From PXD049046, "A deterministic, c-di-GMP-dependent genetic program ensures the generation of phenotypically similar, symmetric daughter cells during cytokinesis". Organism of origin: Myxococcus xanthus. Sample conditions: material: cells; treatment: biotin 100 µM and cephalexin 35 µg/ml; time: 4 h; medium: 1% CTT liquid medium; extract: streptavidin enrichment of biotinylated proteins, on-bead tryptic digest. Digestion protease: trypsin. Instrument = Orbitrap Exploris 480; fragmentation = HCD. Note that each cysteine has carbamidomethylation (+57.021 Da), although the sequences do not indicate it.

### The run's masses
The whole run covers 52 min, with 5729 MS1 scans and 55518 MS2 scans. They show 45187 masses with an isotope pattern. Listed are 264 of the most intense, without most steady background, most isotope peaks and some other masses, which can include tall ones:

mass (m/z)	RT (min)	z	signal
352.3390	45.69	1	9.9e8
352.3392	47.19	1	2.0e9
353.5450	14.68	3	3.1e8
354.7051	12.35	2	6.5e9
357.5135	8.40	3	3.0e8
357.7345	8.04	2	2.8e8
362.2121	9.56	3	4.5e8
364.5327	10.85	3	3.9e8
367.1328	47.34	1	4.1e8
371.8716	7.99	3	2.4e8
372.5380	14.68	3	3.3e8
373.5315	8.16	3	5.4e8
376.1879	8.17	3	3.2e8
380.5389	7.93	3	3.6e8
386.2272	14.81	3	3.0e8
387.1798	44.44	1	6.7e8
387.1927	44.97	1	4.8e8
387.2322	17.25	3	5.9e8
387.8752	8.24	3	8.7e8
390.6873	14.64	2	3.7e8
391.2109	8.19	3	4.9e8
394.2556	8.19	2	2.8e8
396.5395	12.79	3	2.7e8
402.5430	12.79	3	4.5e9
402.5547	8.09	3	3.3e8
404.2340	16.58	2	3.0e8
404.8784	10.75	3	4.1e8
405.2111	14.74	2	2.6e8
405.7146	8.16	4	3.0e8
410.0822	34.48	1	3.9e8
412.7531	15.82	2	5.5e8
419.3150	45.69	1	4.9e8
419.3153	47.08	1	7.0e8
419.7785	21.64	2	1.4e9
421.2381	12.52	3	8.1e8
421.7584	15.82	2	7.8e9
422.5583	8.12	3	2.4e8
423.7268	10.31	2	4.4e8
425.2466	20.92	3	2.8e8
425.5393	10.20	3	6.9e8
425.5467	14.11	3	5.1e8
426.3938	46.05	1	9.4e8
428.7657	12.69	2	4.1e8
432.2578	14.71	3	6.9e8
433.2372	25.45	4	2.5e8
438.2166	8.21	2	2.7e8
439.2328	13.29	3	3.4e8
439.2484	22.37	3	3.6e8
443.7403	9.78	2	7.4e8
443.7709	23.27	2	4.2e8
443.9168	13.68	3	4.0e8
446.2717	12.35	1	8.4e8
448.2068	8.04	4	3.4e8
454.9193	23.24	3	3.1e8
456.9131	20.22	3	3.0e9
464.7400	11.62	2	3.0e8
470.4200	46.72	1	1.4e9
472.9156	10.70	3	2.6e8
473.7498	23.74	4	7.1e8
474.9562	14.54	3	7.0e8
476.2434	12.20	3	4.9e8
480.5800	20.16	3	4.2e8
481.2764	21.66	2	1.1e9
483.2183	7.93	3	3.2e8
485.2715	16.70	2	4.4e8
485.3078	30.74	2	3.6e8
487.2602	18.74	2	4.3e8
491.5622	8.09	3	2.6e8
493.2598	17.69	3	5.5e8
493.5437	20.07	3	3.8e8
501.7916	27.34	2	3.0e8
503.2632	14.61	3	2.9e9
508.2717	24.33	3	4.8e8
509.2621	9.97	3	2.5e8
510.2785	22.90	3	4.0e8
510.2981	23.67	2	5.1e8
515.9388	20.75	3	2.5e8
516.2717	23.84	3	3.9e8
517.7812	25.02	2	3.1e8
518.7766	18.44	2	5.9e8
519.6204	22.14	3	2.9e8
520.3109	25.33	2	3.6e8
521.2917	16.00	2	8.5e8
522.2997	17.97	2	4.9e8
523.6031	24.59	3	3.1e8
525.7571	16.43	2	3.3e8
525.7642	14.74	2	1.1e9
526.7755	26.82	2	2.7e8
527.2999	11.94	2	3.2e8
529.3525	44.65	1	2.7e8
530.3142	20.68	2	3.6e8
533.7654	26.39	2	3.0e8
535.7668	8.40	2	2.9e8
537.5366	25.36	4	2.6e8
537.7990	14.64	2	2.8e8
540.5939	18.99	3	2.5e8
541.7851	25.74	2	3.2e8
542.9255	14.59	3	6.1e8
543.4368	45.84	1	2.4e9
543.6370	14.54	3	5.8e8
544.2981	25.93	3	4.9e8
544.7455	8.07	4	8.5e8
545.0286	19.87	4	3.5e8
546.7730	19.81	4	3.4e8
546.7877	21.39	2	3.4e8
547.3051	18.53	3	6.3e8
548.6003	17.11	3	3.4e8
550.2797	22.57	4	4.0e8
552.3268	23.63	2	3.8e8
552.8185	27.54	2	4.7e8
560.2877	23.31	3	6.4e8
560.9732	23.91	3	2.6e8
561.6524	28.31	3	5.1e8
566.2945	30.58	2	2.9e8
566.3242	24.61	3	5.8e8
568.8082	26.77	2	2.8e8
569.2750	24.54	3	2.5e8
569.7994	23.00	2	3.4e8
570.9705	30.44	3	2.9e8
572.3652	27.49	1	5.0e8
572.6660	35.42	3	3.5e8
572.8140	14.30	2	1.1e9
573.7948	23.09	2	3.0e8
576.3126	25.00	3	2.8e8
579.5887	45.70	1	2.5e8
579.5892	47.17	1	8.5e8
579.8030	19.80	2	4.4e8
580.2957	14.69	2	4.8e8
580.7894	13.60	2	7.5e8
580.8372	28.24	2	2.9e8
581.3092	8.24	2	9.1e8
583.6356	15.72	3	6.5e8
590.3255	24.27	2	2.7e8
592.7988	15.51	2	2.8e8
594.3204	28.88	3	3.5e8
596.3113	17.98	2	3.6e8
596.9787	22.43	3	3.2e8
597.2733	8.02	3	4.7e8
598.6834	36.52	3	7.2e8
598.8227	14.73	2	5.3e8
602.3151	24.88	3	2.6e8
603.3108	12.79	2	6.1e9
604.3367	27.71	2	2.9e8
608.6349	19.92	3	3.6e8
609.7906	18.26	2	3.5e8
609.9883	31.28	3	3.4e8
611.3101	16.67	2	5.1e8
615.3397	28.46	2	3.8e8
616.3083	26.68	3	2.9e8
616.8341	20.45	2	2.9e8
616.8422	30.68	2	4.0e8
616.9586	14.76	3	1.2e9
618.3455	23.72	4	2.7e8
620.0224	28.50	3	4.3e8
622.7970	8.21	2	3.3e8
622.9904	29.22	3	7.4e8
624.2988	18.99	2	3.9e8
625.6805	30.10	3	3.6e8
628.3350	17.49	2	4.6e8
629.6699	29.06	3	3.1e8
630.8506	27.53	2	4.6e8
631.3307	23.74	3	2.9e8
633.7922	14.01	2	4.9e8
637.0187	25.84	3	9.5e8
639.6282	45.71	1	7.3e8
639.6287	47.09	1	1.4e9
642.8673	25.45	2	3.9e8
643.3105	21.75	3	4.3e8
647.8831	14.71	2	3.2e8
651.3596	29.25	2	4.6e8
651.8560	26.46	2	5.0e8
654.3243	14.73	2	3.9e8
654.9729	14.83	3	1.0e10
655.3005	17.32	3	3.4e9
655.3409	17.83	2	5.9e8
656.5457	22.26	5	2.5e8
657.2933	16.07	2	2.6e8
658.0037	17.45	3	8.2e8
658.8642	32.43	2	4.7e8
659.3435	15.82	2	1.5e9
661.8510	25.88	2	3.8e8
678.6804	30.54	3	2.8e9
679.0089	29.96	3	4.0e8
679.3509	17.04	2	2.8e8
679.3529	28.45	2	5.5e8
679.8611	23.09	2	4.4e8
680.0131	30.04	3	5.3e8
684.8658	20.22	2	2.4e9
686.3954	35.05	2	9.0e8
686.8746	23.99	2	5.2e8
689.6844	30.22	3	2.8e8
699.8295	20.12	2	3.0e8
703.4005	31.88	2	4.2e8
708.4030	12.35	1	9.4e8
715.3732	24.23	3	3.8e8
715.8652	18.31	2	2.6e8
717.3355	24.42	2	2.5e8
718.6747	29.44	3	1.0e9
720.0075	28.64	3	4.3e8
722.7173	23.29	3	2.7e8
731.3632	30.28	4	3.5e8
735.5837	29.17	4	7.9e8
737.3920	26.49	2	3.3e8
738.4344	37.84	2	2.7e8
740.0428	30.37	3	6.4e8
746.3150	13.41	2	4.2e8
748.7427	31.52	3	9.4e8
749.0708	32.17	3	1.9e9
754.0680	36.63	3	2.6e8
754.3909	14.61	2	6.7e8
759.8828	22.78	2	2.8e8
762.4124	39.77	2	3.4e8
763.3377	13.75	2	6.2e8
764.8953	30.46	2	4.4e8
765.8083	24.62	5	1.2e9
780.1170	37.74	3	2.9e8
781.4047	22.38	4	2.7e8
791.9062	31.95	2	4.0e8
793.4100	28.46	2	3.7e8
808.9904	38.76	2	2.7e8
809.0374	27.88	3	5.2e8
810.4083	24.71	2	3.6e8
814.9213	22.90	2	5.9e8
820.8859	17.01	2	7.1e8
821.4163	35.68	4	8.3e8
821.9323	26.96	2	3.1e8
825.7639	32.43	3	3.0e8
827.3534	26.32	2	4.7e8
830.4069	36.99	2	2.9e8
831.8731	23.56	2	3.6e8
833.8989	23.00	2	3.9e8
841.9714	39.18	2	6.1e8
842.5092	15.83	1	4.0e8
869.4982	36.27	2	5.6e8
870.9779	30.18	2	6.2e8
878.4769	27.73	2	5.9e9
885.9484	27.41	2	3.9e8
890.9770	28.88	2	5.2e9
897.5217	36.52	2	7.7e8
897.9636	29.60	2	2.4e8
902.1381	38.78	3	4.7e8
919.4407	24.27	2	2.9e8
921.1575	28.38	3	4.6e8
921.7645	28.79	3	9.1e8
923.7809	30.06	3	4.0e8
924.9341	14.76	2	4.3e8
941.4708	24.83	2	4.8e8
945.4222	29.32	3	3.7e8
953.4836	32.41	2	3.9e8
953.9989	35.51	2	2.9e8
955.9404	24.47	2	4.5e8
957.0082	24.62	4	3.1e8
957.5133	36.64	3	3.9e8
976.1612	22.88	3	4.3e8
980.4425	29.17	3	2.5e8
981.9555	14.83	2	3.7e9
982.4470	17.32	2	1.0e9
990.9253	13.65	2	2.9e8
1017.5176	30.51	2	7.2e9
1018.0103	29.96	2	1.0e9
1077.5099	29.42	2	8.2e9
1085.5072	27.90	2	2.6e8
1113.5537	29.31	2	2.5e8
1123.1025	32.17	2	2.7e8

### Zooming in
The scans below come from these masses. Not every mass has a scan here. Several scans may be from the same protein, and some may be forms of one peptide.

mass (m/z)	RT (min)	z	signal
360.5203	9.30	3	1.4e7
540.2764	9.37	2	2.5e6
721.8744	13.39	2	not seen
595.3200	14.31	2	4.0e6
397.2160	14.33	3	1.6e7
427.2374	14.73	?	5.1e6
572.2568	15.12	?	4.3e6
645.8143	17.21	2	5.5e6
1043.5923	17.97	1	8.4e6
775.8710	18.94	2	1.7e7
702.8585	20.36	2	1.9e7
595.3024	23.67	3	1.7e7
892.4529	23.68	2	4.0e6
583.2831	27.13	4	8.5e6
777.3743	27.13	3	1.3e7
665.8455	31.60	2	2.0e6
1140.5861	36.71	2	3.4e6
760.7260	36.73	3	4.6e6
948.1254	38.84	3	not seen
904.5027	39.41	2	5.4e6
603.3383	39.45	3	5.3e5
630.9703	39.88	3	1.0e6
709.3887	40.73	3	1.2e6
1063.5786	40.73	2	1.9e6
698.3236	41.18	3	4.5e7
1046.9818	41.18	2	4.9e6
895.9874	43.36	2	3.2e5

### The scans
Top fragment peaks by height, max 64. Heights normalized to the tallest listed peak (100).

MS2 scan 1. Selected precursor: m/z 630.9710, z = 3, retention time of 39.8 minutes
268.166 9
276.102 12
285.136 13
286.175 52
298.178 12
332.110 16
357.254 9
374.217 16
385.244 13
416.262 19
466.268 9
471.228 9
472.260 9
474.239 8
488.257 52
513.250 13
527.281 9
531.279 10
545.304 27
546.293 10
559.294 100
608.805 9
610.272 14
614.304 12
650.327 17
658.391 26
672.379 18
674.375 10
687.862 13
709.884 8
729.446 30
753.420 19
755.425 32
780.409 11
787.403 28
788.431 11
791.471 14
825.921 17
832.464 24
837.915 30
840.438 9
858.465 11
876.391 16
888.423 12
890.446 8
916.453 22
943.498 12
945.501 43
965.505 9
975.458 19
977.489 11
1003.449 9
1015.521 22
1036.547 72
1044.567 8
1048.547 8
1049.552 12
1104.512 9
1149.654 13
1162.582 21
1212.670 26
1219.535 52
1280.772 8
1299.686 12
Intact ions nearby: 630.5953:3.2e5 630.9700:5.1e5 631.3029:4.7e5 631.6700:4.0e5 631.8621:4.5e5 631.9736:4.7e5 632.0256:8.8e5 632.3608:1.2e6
Likeliest peptide: SEDLFHFVEDIANQAR
Probability: 99%
Source protein: Deoxyribose-phosphate aldolase (deoC, A0A7Y4IIG1)
Assigned peaks:
374.22  y3+
488.26  y4+
559.29  y5+
672.38  y6+
787.40  y7+
916.45  y8+
1015.52  y9+
1162.58  y10+
650.33  y11++
780.41  y13++
837.92  y14++
332.11  b3+
876.39  b7+
975.46  b8+
1104.51  b9+
1219.54  b10+
610.27  b10++
471.23  y4-NH3+
513.25  int DLFH

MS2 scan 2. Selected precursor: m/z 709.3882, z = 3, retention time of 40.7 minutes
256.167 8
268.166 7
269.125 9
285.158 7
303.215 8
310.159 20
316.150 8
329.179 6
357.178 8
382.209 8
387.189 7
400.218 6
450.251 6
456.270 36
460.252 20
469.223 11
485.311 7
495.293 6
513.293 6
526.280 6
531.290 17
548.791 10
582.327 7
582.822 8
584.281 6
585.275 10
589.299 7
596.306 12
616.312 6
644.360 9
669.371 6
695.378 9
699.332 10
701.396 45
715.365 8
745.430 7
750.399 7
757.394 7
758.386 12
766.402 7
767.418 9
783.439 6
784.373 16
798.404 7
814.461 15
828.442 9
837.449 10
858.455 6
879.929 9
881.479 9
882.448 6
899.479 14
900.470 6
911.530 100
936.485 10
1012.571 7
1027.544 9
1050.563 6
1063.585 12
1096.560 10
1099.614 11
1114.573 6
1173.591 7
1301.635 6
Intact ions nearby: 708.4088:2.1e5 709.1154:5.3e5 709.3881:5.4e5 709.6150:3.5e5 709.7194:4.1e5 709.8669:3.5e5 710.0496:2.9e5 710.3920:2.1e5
Likeliest peptide: AAGSLLSDLAQSTPLGLAGVER
Probability: 99%
Source protein: Tar1 (tar1, Q6U818)
Assigned peaks:
460.25  y4+
531.29  y5+
644.36  y6+
701.40  y7+
911.53  y9+
456.27  y9++
1012.57  y10+
1099.61  y11+
400.22  b5+
513.29  b6+
715.37  b8+
828.44  b9+
899.48  b10+
1027.54  b11+
1114.57  b12+
269.13  b4-H2O+
382.21  b5-H2O+
495.29  b6-H2O+
582.33  b7-H2O+
881.48  b10-H2O+
1096.56  b12-H2O+
485.31  a6+
268.17  int PLG
316.15  int LSD
329.18  int AGSL
357.18  int AGVE
387.19  int SDLA

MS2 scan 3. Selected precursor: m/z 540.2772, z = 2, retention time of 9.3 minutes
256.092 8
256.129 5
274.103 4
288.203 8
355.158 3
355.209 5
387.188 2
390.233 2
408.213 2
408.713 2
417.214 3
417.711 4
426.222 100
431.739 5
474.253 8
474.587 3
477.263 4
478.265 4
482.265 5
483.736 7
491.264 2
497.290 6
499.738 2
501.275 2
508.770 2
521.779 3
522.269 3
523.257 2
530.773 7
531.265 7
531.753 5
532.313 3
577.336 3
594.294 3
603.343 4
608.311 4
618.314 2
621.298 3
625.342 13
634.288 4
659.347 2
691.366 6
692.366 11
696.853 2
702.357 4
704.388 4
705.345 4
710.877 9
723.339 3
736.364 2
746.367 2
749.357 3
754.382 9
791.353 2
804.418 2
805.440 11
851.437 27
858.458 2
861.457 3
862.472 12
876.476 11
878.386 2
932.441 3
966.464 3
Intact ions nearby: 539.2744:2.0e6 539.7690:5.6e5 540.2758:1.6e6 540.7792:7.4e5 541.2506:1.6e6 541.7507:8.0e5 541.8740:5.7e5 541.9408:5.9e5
Likeliest peptide: LDPEQAAHAK
Probability: 99%
Source protein: Encapsulin nanocompartment cargo protein EncC (encC, Q1D3Y8)
Assigned peaks:
355.21  y3+
625.34  y6+
754.38  y7+
851.44  y8+
426.22  y8++
966.46  y9+
483.74  y9++
608.31  y6-NH3+
417.21  y8-H2O++
417.71  y8-NH3++
Likely also present: DTGLDVSKDK (2+), giving b3+ 274.10, b4+ 387.19, y3+ 390.23, y6+ 691.37

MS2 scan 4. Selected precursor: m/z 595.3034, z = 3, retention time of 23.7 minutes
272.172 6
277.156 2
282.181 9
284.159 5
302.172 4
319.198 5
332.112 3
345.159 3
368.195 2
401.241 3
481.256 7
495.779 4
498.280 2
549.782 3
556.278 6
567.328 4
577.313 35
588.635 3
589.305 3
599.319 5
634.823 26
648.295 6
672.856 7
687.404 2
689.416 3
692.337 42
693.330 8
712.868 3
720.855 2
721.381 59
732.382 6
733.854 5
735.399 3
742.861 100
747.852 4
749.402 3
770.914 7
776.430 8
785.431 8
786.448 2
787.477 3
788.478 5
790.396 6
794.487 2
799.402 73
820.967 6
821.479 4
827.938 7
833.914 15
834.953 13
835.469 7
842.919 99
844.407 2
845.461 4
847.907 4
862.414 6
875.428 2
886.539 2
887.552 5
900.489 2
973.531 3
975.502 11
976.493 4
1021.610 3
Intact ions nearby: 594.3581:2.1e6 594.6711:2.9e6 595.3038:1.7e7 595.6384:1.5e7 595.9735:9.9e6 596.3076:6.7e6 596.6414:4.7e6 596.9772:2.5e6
Likeliest peptide: VSLTDDYQLSFSRPR
Probability: 99%
Source protein: Tar1 (tar1, Q6U818)
Assigned peaks:
272.17  y2+
749.40  y6+
495.78  y8++
577.31  y9++
634.82  y10++
692.34  y11++
742.86  y12++
799.40  y13++
842.92  y14++
401.24  b4+
498.28  y4-NH3+
732.38  y6-NH3+
845.46  y7-NH3+
973.53  y8-NH3+
733.85  y12-H2O++
790.40  y13-H2O++
833.91  y14-H2O++
282.18  b3-H2O+
589.31  precursor-H2O+++
284.16  int SLT-H2O
302.17  int SLT
332.11  int TDD

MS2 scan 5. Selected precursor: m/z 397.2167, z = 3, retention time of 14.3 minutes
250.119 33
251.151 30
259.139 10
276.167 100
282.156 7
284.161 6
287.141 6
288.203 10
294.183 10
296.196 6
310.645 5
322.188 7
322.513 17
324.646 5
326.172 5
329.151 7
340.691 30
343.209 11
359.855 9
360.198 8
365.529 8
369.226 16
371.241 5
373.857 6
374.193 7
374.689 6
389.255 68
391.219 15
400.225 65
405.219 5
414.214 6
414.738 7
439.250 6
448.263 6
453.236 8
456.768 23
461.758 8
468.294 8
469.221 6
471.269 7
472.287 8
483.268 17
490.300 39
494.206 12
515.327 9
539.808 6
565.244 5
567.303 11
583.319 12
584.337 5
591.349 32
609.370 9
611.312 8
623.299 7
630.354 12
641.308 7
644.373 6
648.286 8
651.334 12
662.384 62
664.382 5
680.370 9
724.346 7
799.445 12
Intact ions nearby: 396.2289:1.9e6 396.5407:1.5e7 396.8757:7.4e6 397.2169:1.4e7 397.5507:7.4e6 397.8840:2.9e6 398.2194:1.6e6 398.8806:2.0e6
Likeliest peptide: NYLHATTLTR
Probability: 99%
Source protein: Tar1 (tar1, Q6U818)
Assigned peaks:
276.17  y2+
389.26  y3+
490.30  y4+
591.35  y5+
662.38  y6+
799.45  y7+
400.23  y7++
456.77  y8++
259.14  y2-NH3+
371.24  y3-H2O+
472.29  y4-H2O+
644.37  y6-H2O+
250.12  a2+
251.15  int LH
322.19  int LHA
414.21  int YLH
Likely also present: LPDVPPR (2+), giving b3+ 326.17, y3+ 369.23, y4+ 468.29, y5+ 583.32, y6+ 680.37

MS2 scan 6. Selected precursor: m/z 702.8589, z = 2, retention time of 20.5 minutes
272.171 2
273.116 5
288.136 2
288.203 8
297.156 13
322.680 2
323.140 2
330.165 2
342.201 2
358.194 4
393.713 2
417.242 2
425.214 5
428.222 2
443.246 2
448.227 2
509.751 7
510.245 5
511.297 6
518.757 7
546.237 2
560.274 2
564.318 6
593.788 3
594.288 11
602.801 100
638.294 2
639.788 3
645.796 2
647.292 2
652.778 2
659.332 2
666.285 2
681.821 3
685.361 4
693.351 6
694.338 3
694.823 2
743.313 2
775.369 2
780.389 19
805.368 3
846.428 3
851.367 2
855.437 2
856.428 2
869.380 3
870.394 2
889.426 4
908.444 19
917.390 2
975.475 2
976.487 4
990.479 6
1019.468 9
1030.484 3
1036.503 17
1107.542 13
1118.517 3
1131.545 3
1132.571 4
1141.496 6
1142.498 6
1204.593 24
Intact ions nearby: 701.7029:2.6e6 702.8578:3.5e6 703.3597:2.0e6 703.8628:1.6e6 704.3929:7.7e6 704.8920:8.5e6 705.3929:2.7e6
Likeliest peptide: SLPAQQSEFELR
Probability: 99%
Source protein: Tar1 (tar1, Q6U818)
Assigned peaks:
288.20  y2+
417.24  y3+
564.32  y4+
693.35  y5+
780.39  y6+
908.44  y7+
1036.50  y8+
518.76  y8++
1107.54  y9+
1204.59  y10+
602.80  y10++
1019.47  y8-NH3+
509.75  y8-H2O++
510.25  y8-NH3++
594.29  y10-NH3++
694.34  precursor-NH3++
297.16  int PAQ
425.21  int PAQQ

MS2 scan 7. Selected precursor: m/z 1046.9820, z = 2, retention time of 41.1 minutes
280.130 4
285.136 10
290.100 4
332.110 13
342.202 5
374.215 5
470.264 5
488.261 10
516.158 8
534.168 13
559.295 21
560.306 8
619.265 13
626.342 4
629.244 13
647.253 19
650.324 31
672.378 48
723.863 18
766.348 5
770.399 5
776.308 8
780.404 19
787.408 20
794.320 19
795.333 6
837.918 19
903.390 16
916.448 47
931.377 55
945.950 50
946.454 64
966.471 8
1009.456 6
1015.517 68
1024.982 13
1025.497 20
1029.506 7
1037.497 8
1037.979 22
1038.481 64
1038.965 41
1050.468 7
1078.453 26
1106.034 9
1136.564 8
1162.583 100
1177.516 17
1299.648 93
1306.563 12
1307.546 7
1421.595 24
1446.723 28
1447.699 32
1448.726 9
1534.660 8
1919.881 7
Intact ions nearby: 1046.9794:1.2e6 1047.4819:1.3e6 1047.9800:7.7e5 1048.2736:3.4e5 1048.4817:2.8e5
Against scan 1, this peptide measures about 202.06 Da heavier. The peaks in common include that scan's y6+, y7+, y8+, y9+, y10+, y11++, y13++ and y14++. Shifted by that mass: that scan's b3+ to 534.17 (b5+ here), b7+ to 1078.45 (b9+ here), b8+ to 1177.52 (b10+ here), b9+ to 1306.56 (b11+ here), b10+ to 1421.60 (b12+ here).
Likeliest peptide: SDSEDLFHFVEDIANQAR
Probability: 99%
Source protein: Deoxyribose-phosphate aldolase (deoC, A0A7Y4IIG1)
Assigned peaks:
374.22  y3+
488.26  y4+
559.30  y5+
672.38  y6+
787.41  y7+
916.45  y8+
1015.52  y9+
1162.58  y10+
1299.65  y11+
650.32  y11++
1446.72  y12+
723.86  y12++
780.40  y13++
837.92  y14++
945.95  y16++
290.10  b3+
534.17  b5+
647.25  b6+
794.32  b7+
931.38  b8+
1078.45  b9+
1177.52  b10+
1306.56  b11+
1421.60  b12+
1534.66  b13+
516.16  b5-H2O+
629.24  b6-H2O+
776.31  b7-H2O+
903.39  a8+
1037.98  precursor-H2O++
1038.48  precursor-NH3++
285.14  int FH
332.11  int DSE
946.45  y16++ iso1

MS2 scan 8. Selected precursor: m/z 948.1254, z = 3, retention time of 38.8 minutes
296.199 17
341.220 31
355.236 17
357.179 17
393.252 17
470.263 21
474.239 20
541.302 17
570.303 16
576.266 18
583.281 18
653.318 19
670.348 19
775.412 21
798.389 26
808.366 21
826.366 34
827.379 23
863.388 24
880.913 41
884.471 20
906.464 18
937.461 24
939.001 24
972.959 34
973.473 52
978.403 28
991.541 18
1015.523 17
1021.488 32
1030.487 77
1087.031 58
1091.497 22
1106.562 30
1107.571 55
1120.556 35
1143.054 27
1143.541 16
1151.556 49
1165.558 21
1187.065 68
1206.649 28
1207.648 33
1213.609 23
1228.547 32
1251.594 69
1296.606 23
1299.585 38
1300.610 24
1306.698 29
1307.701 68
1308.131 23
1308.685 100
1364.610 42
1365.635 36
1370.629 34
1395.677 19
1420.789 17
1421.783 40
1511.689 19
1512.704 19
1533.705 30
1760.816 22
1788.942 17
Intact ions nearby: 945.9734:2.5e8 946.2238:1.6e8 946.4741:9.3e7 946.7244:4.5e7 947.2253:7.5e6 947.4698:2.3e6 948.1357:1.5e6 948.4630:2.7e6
Likeliest peptide: LNIEAELDAINLYAAHIDATDNEDAK
Probability: 99%
Source protein: Encapsulin nanocompartment cargo protein EncC (encC, Q1D3Y8)
Assigned peaks:
576.27  y5+
863.39  y8+
978.40  y9+
1091.50  y10+
1228.55  y11+
1299.59  y12+
1370.63  y13+
1533.71  y14+
1760.82  y16+
880.91  y16++
937.46  y17++
972.96  y18++
1030.49  y19++
1087.03  y20++
1151.56  y21++
1187.07  y22++
1251.59  y23++
1308.13  y24++
341.22  b3+
470.26  b4+
541.30  b5+
670.35  b6+
1021.49  y19-H2O++
1143.05  y21-NH3++
653.32  b6-NH3+
357.18  int NIE
Likely also present: LIQAQSTAAMLTTFNEVDMGEVMALR (3+), giving b3+ 355.24, y7+ 775.41, y8+ 906.46, b10+ 1015.52, y10+ 1120.56

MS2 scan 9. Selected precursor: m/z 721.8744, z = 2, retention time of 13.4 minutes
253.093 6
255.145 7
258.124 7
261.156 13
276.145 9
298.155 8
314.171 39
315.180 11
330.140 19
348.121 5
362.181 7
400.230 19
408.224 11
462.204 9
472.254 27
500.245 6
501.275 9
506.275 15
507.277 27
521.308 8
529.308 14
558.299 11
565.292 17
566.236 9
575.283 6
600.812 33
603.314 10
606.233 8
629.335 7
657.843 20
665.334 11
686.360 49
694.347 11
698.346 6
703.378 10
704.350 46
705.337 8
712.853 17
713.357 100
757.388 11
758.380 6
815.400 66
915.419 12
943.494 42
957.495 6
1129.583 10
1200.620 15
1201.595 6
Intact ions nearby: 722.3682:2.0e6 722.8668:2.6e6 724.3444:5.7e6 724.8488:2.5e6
Likeliest peptide: LEAWKEGQTPGAR
Probability: 99%
Source protein: Deoxyribose-phosphate aldolase (deoC, A0A7Y4IIG1)
Assigned peaks:
400.23  y4+
501.28  y5+
629.34  y6+
686.36  y7+
815.40  y8+
943.49  y9+
472.25  y9++
1129.58  y10+
565.29  y10++
1200.62  y11+
600.81  y11++
665.33  y12++
314.17  b3+
500.25  b4+
757.39  b6+
713.36  precursor-NH3++
258.12  int AW
315.18  int WK

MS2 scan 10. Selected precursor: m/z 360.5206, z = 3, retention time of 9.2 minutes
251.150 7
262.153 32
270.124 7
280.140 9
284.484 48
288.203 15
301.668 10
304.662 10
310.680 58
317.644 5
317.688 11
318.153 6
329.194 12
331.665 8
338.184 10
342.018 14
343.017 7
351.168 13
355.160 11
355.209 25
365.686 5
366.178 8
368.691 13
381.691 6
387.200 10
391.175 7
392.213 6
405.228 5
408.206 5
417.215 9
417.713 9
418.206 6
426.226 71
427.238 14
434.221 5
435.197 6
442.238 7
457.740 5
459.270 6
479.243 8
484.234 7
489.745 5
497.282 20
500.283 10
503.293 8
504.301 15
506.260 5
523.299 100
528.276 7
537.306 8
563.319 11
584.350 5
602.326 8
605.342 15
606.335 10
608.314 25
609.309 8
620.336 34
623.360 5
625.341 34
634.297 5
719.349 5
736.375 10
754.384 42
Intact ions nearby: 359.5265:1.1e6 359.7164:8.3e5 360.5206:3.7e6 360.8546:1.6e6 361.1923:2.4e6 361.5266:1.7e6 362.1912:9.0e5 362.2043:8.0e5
Same neutral mass as scan 3, at another charge and at about the same time. The peaks in common include scan 3's y3+, y6+, y7+ and y8++.
Likeliest peptide: LDPEQAAHAK
Probability: 99%
Source protein: Encapsulin nanocompartment cargo protein EncC (encC, Q1D3Y8)
Assigned peaks:
355.21  y3+
497.28  y5+
625.34  y6+
754.38  y7+
426.23  y8++
284.48  y8+++
338.18  y3-NH3+
608.31  y6-NH3+
304.66  y6-NH3++
736.38  y7-H2O+
368.69  y7-H2O++
417.22  y8-H2O++
417.71  y8-NH3++
280.14  int AAH
355.16  int PEQ
634.30  int PEQAAH

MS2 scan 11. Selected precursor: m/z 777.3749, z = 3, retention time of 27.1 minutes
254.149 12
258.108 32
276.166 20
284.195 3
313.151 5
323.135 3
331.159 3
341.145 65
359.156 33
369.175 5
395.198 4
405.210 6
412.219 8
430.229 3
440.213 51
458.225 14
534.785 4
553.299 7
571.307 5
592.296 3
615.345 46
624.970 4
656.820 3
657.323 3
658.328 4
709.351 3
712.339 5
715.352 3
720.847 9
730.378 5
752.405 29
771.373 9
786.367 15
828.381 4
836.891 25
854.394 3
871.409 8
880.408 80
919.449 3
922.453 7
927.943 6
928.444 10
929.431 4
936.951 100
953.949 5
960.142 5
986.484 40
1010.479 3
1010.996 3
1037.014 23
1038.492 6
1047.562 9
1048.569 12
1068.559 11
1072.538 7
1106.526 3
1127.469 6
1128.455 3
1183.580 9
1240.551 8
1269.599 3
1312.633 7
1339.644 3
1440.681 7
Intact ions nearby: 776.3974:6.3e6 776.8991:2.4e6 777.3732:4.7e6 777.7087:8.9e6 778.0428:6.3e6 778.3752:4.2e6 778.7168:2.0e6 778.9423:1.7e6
Likeliest peptide: DAATVISTMQEDMGKHPIETR
Probability: 99%
Source protein: Tar1 (tar1, Q6U818)
Assigned peaks:
276.17  y2+
405.21  y3+
615.35  y5+
752.41  y6+
1068.56  y9+
534.79  y9++
1183.58  y10+
592.30  y10++
1312.63  y11+
656.82  y11++
1440.68  y12+
720.85  y12++
786.37  y13++
836.89  y14++
880.41  y15++
936.95  y16++
986.48  y17++
1037.01  y18++
715.35  y19+++
258.11  b3+
359.16  b4+
458.23  b5+
571.31  b6+
712.34  y12-NH3++
828.38  y14-NH3++
871.41  y15-H2O++
927.94  y16-H2O++
928.44  y16-NH3++
341.15  b4-H2O+
440.21  b5-H2O+
553.30  b6-H2O+
331.16  a4+
430.23  a5+
771.37  precursor-H2O+++
657.32  y11++ iso1

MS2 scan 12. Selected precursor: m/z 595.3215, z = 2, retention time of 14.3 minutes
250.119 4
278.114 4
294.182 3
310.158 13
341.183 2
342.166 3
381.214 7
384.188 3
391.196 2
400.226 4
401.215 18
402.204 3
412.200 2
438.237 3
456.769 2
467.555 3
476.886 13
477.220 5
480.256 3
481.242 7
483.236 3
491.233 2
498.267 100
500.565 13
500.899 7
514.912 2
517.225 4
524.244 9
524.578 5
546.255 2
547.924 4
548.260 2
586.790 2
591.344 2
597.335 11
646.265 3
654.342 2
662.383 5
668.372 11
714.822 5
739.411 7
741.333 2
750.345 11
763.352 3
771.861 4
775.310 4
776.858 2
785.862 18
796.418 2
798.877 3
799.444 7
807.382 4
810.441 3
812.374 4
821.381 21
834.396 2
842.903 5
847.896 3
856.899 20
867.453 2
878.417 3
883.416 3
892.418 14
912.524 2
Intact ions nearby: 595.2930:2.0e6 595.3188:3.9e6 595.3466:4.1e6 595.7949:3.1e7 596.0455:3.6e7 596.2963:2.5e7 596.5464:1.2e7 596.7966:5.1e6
The same neutral mass as scan 5, at another charge and at about the same time. The peaks in common include scan 5's y5+, y6+, y7+, y7++ and y8++.
Likeliest peptide: NYLHATTLTR
Probability: 90%
Source protein: Tar1 (tar1, Q6U818)
Assigned peaks:
591.34  y5+
662.38  y6+
799.44  y7+
400.23  y7++
912.52  y8+
456.77  y8++
278.11  b2+
391.20  b3+
342.17  b6-NH3++
250.12  a2+

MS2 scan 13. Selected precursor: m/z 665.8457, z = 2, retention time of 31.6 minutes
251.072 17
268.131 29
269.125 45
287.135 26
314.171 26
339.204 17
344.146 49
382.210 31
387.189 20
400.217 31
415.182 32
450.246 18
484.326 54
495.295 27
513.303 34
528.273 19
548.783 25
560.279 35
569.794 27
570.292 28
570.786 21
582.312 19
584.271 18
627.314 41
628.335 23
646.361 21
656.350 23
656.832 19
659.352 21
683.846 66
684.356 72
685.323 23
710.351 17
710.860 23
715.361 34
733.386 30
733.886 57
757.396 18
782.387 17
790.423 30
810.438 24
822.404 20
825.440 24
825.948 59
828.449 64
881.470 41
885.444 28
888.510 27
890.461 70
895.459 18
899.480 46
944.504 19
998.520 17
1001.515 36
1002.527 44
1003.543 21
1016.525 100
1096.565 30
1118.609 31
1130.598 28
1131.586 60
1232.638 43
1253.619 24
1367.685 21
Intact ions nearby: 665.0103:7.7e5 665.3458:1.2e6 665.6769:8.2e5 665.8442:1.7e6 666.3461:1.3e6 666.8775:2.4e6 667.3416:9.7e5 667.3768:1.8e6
Against scan 2, the neutral mass is about 795.47 Da lighter. Shared peaks include scan 2's b5+, b6+, b8+, b9+ and b10+.
Likeliest peptide: AAGSLLSDLAQSTP
Probability: 99%
Source protein: Tar1 (tar1, Q6U818)
Assigned peaks:
1131.59  y11+
287.14  b4+
400.22  b5+
513.30  b6+
715.36  b8+
828.45  b9+
899.48  b10+
415.18  y4-NH3+
269.13  b4-H2O+
382.21  b5-H2O+
495.30  b6-H2O+
810.44  b9-H2O+
881.47  b10-H2O+
1096.57  b12-H2O+
656.83  precursor-H2O++
387.19  int SDLA

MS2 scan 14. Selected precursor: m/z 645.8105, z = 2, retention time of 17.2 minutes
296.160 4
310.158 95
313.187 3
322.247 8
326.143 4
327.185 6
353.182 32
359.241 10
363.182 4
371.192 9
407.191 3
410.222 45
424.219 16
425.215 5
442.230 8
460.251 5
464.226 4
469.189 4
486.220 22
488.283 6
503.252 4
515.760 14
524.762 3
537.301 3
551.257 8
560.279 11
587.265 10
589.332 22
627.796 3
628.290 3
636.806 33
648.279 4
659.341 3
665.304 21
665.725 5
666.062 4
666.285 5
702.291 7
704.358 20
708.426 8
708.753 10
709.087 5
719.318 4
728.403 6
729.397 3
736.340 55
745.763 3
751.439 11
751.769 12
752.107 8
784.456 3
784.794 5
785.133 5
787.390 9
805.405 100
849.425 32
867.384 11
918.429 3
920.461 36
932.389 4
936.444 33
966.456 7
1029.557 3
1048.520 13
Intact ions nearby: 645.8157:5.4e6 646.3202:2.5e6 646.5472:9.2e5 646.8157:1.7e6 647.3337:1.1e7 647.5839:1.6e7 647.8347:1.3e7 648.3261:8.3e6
Likeliest peptide: K(bio)MTDTELAR
Probability: 90%
Source protein: Encapsulin nanocompartment cargo protein EncC (encC, Q1D3Y8)
Assigned peaks:
359.24  y3+
488.28  y4+
589.33  y5+
704.36  y6+
805.41  y7+
936.44  y8+
486.22  b2+
587.27  b3+
702.29  b4+
932.39  b6+
787.39  y7-H2O+
918.43  y8-H2O+
469.19  b2-NH3+
327.19  a1+
636.81  precursor-H2O++

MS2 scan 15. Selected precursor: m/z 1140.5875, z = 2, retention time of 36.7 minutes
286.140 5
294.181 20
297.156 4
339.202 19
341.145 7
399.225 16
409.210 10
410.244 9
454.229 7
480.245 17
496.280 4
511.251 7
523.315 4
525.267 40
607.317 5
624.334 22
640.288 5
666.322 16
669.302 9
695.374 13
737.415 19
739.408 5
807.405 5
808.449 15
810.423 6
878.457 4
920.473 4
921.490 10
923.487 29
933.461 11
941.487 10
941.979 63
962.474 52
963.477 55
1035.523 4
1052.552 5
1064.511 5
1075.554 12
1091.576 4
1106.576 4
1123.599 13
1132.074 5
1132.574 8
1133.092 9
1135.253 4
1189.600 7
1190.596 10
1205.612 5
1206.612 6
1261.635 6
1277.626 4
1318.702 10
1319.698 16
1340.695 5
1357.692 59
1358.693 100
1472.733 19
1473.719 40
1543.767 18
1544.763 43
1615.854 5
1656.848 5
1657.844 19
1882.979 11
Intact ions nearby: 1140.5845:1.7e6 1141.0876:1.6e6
Likeliest peptide: LGIDPQLADPANLPQAWADFK
Probability: 99%
Source protein: Tar1 (tar1, Q6U818)
Assigned peaks:
294.18  y2+
409.21  y3+
480.25  y4+
666.32  y5+
962.47  y8+
1075.55  y9+
1189.60  y10+
1357.69  y12+
1472.73  y13+
1543.77  y14+
1656.85  y15+
941.49  y17++
399.23  b4+
496.28  b5+
624.33  b6+
737.42  b7+
808.45  b8+
923.49  b9+
1091.58  b11+
1205.61  b12+
1318.70  b13+
607.32  b6-NH3+
1132.07  precursor-NH3++
286.14  int GID
297.16  int PQA
339.20  int PQL
341.15  int DPQ
410.24  int PQLA
454.23  int IDPQ
525.27  int PQLAD
669.30  int PQAWAD
963.48  y8+ iso1
1132.57  precursor-NH3++ iso1
1206.61  b12+ iso1
1319.70  b13+ iso1

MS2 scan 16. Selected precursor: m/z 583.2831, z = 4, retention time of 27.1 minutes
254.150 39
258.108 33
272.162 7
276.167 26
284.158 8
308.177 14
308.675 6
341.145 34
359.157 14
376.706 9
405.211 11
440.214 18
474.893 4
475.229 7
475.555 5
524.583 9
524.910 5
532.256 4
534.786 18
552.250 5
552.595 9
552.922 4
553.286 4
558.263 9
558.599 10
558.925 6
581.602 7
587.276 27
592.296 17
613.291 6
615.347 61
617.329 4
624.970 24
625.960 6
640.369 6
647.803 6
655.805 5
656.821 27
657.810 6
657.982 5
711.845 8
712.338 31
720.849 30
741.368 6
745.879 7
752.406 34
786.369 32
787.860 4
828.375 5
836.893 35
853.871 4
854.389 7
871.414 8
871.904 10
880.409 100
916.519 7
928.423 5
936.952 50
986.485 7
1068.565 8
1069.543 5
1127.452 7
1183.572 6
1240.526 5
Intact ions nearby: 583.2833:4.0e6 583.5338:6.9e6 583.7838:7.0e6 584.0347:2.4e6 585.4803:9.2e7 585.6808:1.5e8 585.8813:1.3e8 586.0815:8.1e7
The same neutral mass as scan 11, at another charge and at about the same time. Recurring here: that scan's y10++, y11++, y12++, y13++, y14++, y15++, y16++ and y17++.
Likeliest peptide: DAATVISTMQEDMGKHPIETR
Probability: 99%
Source protein: Tar1 (tar1, Q6U818)
Assigned peaks:
276.17  y2+
405.21  y3+
615.35  y5+
308.18  y5++
752.41  y6+
376.71  y6++
1068.57  y9+
534.79  y9++
592.30  y10++
656.82  y11++
720.85  y12++
786.37  y13++
524.58  y13+++
836.89  y14++
558.26  y14+++
880.41  y15++
587.28  y15+++
936.95  y16++
624.97  y16+++
986.49  y17++
258.11  b3+
359.16  b4+
711.85  y12-H2O++
712.34  y12-NH3++
828.38  y14-NH3++
871.90  y15-NH3++
341.15  b4-H2O+
440.21  b5-H2O+
254.15  int ATV-H2O
272.16  int ATV
558.60  y14+++ iso1

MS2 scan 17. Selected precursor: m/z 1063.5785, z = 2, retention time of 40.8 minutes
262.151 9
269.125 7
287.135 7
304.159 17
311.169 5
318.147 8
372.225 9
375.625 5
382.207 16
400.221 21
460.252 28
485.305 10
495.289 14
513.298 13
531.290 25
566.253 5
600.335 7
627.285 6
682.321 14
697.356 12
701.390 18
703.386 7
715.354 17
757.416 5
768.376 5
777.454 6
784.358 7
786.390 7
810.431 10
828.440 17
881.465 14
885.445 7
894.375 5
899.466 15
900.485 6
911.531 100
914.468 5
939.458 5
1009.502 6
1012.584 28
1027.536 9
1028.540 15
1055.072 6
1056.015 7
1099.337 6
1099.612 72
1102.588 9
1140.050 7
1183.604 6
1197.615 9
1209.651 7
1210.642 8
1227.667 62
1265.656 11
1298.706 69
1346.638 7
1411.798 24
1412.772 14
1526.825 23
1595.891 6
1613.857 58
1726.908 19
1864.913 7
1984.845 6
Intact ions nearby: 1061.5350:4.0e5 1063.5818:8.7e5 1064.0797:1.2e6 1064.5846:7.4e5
The same neutral mass as scan 2, at another charge and at about the same time. Recurring here: that scan's b10+, b11+, y4+, y5+, y7+, y9+, y10+ and y11+.
Likeliest peptide: AAGSLLSDLAQSTPLGLAGVER
Probability: 99%
Source protein: Tar1 (tar1, Q6U818)
Assigned peaks:
304.16  y2+
460.25  y4+
531.29  y5+
701.39  y7+
911.53  y9+
1012.58  y10+
1099.61  y11+
1227.67  y12+
1298.71  y13+
1411.80  y14+
1526.83  y15+
1613.86  y16+
1726.91  y17+
287.14  b4+
400.22  b5+
513.30  b6+
600.34  b7+
715.35  b8+
828.44  b9+
899.47  b10+
1027.54  b11+
1595.89  b17+
1209.65  y12-H2O+
1210.64  y12-NH3+
269.13  b4-H2O+
382.21  b5-H2O+
495.29  b6-H2O+
697.36  b8-H2O+
810.43  b9-H2O+
881.47  b10-H2O+
1197.62  b13-H2O+
372.23  a5+
485.31  a6+
1055.07  precursor-NH3++

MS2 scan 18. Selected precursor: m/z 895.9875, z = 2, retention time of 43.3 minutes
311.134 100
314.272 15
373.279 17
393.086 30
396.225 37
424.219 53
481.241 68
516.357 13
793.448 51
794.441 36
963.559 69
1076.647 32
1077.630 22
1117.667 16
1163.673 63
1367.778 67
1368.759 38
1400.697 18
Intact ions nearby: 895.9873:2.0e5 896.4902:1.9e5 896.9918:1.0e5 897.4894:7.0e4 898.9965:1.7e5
Likeliest peptide: (pyro)-QQAIGFSLGLGSFELLK
Probability: 99%
Source protein: Tar1 (tar1, Q6U818)
Assigned peaks:
373.28  y3+
793.45  y7+
963.56  y9+
1076.65  y10+
1163.67  y11+
1367.78  y13+
311.13  b3+
424.22  b4+
481.24  b5+
1400.70  b14-H2O+
396.23  a4+

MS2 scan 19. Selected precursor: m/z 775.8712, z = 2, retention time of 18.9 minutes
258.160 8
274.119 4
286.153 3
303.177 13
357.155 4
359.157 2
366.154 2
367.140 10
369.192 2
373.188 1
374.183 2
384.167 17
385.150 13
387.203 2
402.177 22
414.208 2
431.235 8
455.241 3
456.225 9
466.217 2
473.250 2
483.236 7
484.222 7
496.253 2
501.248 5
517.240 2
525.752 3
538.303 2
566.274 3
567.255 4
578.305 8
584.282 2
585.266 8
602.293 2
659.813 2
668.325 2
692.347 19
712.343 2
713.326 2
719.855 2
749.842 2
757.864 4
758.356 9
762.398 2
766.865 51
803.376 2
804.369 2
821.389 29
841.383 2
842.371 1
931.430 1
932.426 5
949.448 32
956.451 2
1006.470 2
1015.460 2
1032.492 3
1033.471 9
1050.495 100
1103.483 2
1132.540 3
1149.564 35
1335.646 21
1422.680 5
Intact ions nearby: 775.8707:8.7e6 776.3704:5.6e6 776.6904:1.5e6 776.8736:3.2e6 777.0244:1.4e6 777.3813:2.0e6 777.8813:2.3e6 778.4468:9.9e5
Likeliest peptide: QSWVTQENFQGAR
Probability: 99%
Source protein: Tar1 (tar1, Q6U818)
Assigned peaks:
303.18  y3+
431.24  y4+
578.31  y5+
692.35  y6+
821.39  y7+
949.45  y8+
1050.50  y9+
525.75  y9++
1149.56  y10+
1335.65  y11+
668.33  y11++
1422.68  y12+
402.18  b3+
501.25  b4+
602.29  b5+
286.15  y3-NH3+
414.21  y4-NH3+
803.38  y7-H2O+
804.37  y7-NH3+
931.43  y8-H2O+
932.43  y8-NH3+
1032.49  y9-H2O+
1033.47  y9-NH3+
517.24  y9-NH3++
1132.54  y10-NH3+
659.81  y11-NH3++
384.17  b3-H2O+
385.15  b3-NH3+
483.24  b4-H2O+
484.22  b4-NH3+
584.28  b5-H2O+
585.27  b5-NH3+
712.34  b6-H2O+
713.33  b6-NH3+
841.38  b7-H2O+
842.37  b7-NH3+
1103.48  b9-NH3+
374.18  a3+
473.25  a4+
766.87  precursor-H2O++
274.12  int SW
359.16  int TQE
369.19  int WVT-H2O
373.19  int SWV
387.20  int WVT

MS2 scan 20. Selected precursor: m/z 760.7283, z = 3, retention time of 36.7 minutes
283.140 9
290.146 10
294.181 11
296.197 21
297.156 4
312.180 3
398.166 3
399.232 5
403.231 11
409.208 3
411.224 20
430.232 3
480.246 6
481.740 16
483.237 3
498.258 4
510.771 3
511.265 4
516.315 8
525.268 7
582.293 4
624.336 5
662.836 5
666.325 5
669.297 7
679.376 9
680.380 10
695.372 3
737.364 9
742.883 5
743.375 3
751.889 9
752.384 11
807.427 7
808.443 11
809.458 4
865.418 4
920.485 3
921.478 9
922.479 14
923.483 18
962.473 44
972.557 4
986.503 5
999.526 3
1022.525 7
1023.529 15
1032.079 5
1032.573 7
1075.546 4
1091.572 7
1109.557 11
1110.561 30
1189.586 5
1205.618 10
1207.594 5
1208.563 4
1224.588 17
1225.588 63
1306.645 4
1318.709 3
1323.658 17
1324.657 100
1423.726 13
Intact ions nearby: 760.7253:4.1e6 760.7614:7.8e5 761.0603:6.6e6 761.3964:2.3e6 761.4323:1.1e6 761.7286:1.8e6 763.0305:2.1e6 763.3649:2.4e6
Same neutral mass as scan 15, in a different charge state and at about the same time. Shared peaks include scan 15's b11+, b12+, b13+, y2+, y3+, y4+, y5+ and y8+.
Likeliest peptide: LGIDPQLADPANLPQAWADFK
Probability: 99%
Source protein: Tar1 (tar1, Q6U818)
Assigned peaks:
294.18  y2+
409.21  y3+
480.25  y4+
666.33  y5+
737.36  y6+
865.42  y7+
962.47  y8+
481.74  y8++
624.34  b6+
923.48  b9+
1091.57  b11+
1205.62  b12+
1318.71  b13+
283.14  int PAN
297.16  int PQA
398.17  int DPAN
483.24  int PQAW
525.27  int PQLAD
669.30  int PQAWAD

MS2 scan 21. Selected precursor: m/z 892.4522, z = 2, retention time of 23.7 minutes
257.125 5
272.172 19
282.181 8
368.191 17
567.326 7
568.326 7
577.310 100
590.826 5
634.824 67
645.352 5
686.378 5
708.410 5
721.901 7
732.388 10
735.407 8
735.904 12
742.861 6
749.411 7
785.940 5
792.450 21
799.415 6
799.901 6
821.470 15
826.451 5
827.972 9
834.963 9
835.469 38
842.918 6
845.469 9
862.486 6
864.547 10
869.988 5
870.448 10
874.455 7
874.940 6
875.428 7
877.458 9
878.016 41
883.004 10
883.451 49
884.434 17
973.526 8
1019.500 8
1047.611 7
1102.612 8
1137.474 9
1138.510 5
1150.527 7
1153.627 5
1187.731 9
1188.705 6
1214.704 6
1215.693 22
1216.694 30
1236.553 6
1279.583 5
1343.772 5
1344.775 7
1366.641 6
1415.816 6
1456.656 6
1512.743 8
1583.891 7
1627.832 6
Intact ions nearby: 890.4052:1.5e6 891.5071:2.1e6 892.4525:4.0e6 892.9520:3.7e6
Same neutral mass as scan 4, at another charge and at about the same time. Recurring here: that scan's y2+, y6+, y9++, y10++, y12++, y13++ and y14++.
Likeliest peptide: VSLTDDYQLSFSRPR
Probability: 99%
Source protein: Tar1 (tar1, Q6U818)
Assigned peaks:
272.17  y2+
749.41  y6+
862.49  y7+
1153.63  y9+
577.31  y9++
634.82  y10++
742.86  y12++
799.42  y13++
842.92  y14++
1512.74  b13+
645.35  y5-NH3+
732.39  y6-NH3+
845.47  y7-NH3+
973.53  y8-NH3+
1366.64  y11-NH3+
282.18  b3-H2O+
883.45  precursor-H2O++

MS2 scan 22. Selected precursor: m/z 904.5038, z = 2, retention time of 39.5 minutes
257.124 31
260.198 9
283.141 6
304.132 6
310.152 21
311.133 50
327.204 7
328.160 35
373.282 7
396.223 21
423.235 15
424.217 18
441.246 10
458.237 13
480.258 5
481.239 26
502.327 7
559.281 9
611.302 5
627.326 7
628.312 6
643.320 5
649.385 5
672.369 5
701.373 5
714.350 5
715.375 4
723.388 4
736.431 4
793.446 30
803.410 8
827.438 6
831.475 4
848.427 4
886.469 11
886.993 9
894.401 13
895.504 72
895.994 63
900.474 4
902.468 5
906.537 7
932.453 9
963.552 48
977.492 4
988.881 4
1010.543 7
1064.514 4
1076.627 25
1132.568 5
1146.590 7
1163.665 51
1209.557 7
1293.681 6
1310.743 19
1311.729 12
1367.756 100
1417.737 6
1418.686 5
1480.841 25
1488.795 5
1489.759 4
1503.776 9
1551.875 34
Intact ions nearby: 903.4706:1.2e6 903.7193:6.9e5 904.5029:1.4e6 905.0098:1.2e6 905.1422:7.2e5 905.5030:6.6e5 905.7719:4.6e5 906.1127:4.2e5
Against scan 18, this peptide measures about 17.03 Da heavier. Recurring here: scan 18's y3+, y7+, y9+, y10+, y11+ and y13+. Moved by the same mass: that scan's b3+ to 328.16, b4+ to 441.25.
Likeliest peptide: QQAIGFSLGLGSFELLK
Probability: 99%
Source protein: Tar1 (tar1, Q6U818)
Assigned peaks:
260.20  y2+
373.28  y3+
502.33  y4+
649.39  y5+
736.43  y6+
793.45  y7+
906.54  y8+
963.55  y9+
1076.63  y10+
1163.67  y11+
1310.74  y12+
1367.76  y13+
1480.84  y14+
1551.88  y15+
257.12  b2+
328.16  b3+
441.25  b4+
902.47  b9+
831.48  y16-H2O++
310.15  b3-H2O+
311.13  b3-NH3+
423.24  b4-H2O+
424.22  b4-NH3+
480.26  b5-H2O+
481.24  b5-NH3+
627.33  b6-H2O+
628.31  b6-NH3+
714.35  b7-H2O+
827.44  b8-H2O+
1417.74  b14-H2O+
1418.69  b14-NH3+
895.50  precursor-H2O++
895.99  precursor-NH3++
Likely also present: VLVESVAATPDQPLFTLEMLTPGER (3+), giving y4+ 458.24, y5+ 559.28, y6+ 672.37, y7+ 803.41, y8+ 932.45, y10+ 1146.59

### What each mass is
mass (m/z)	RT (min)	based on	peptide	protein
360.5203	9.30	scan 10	LDPEQAAHAK	encC
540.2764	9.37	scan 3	LDPEQAAHAK	encC
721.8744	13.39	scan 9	LEAWKEGQTPGAR	deoC
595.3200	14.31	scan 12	NYLHATTLTR	tar1
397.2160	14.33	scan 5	NYLHATTLTR	tar1
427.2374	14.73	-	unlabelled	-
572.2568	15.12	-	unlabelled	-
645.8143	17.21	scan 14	K(bio)MTDTELAR	encC
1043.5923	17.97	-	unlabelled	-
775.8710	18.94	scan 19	QSWVTQENFQGAR	tar1
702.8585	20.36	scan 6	SLPAQQSEFELR	tar1
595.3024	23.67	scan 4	VSLTDDYQLSFSRPR	tar1
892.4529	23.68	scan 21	VSLTDDYQLSFSRPR	tar1
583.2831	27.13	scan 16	DAATVISTMQEDMGKHPIETR	tar1
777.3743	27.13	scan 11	DAATVISTMQEDMGKHPIETR	tar1
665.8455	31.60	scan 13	AAGSLLSDLAQSTP	tar1
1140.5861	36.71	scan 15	LGIDPQLADPANLPQAWADFK	tar1
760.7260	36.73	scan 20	LGIDPQLADPANLPQAWADFK	tar1
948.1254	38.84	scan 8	LNIEAELDAINLYAAHIDATDNEDAK	encC
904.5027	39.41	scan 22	QQAIGFSLGLGSFELLK	tar1
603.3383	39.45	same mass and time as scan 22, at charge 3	QQAIGFSLGLGSFELLK	tar1
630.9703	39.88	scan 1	SEDLFHFVEDIANQAR	deoC
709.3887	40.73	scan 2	AAGSLLSDLAQSTPLGLAGVER	tar1
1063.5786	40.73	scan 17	AAGSLLSDLAQSTPLGLAGVER	tar1
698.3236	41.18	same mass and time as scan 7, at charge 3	SDSEDLFHFVEDIANQAR	deoC
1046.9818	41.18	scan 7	SDSEDLFHFVEDIANQAR	deoC
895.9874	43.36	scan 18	(pyro)-QQAIGFSLGLGSFELLK	tar1

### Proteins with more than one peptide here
- Scans 1, 7 and 9: 3 peptides of Deoxyribose-phosphate aldolase (deoC, A0A7Y4IIG1). These scans cover residues 2-19 and 22-34 of its 273 residues.
- Scans 2, 4, 5, 6, 11, 12, 13, 15, 16, 17, 18, 19, 20, 21 and 22: 9 peptides of Tar1 (tar1, Q6U818). These scans cover residues 226-240, 331-351, 414-452, 459-471, 549-569 and 740-761 of its 785 residues.
- Scans 3, 8, 10 and 14: 3 peptides of Encapsulin nanocompartment cargo protein EncC (encC, Q1D3Y8). These scans cover residues 14-22, 26-51 and 75-84 of its 130 residues.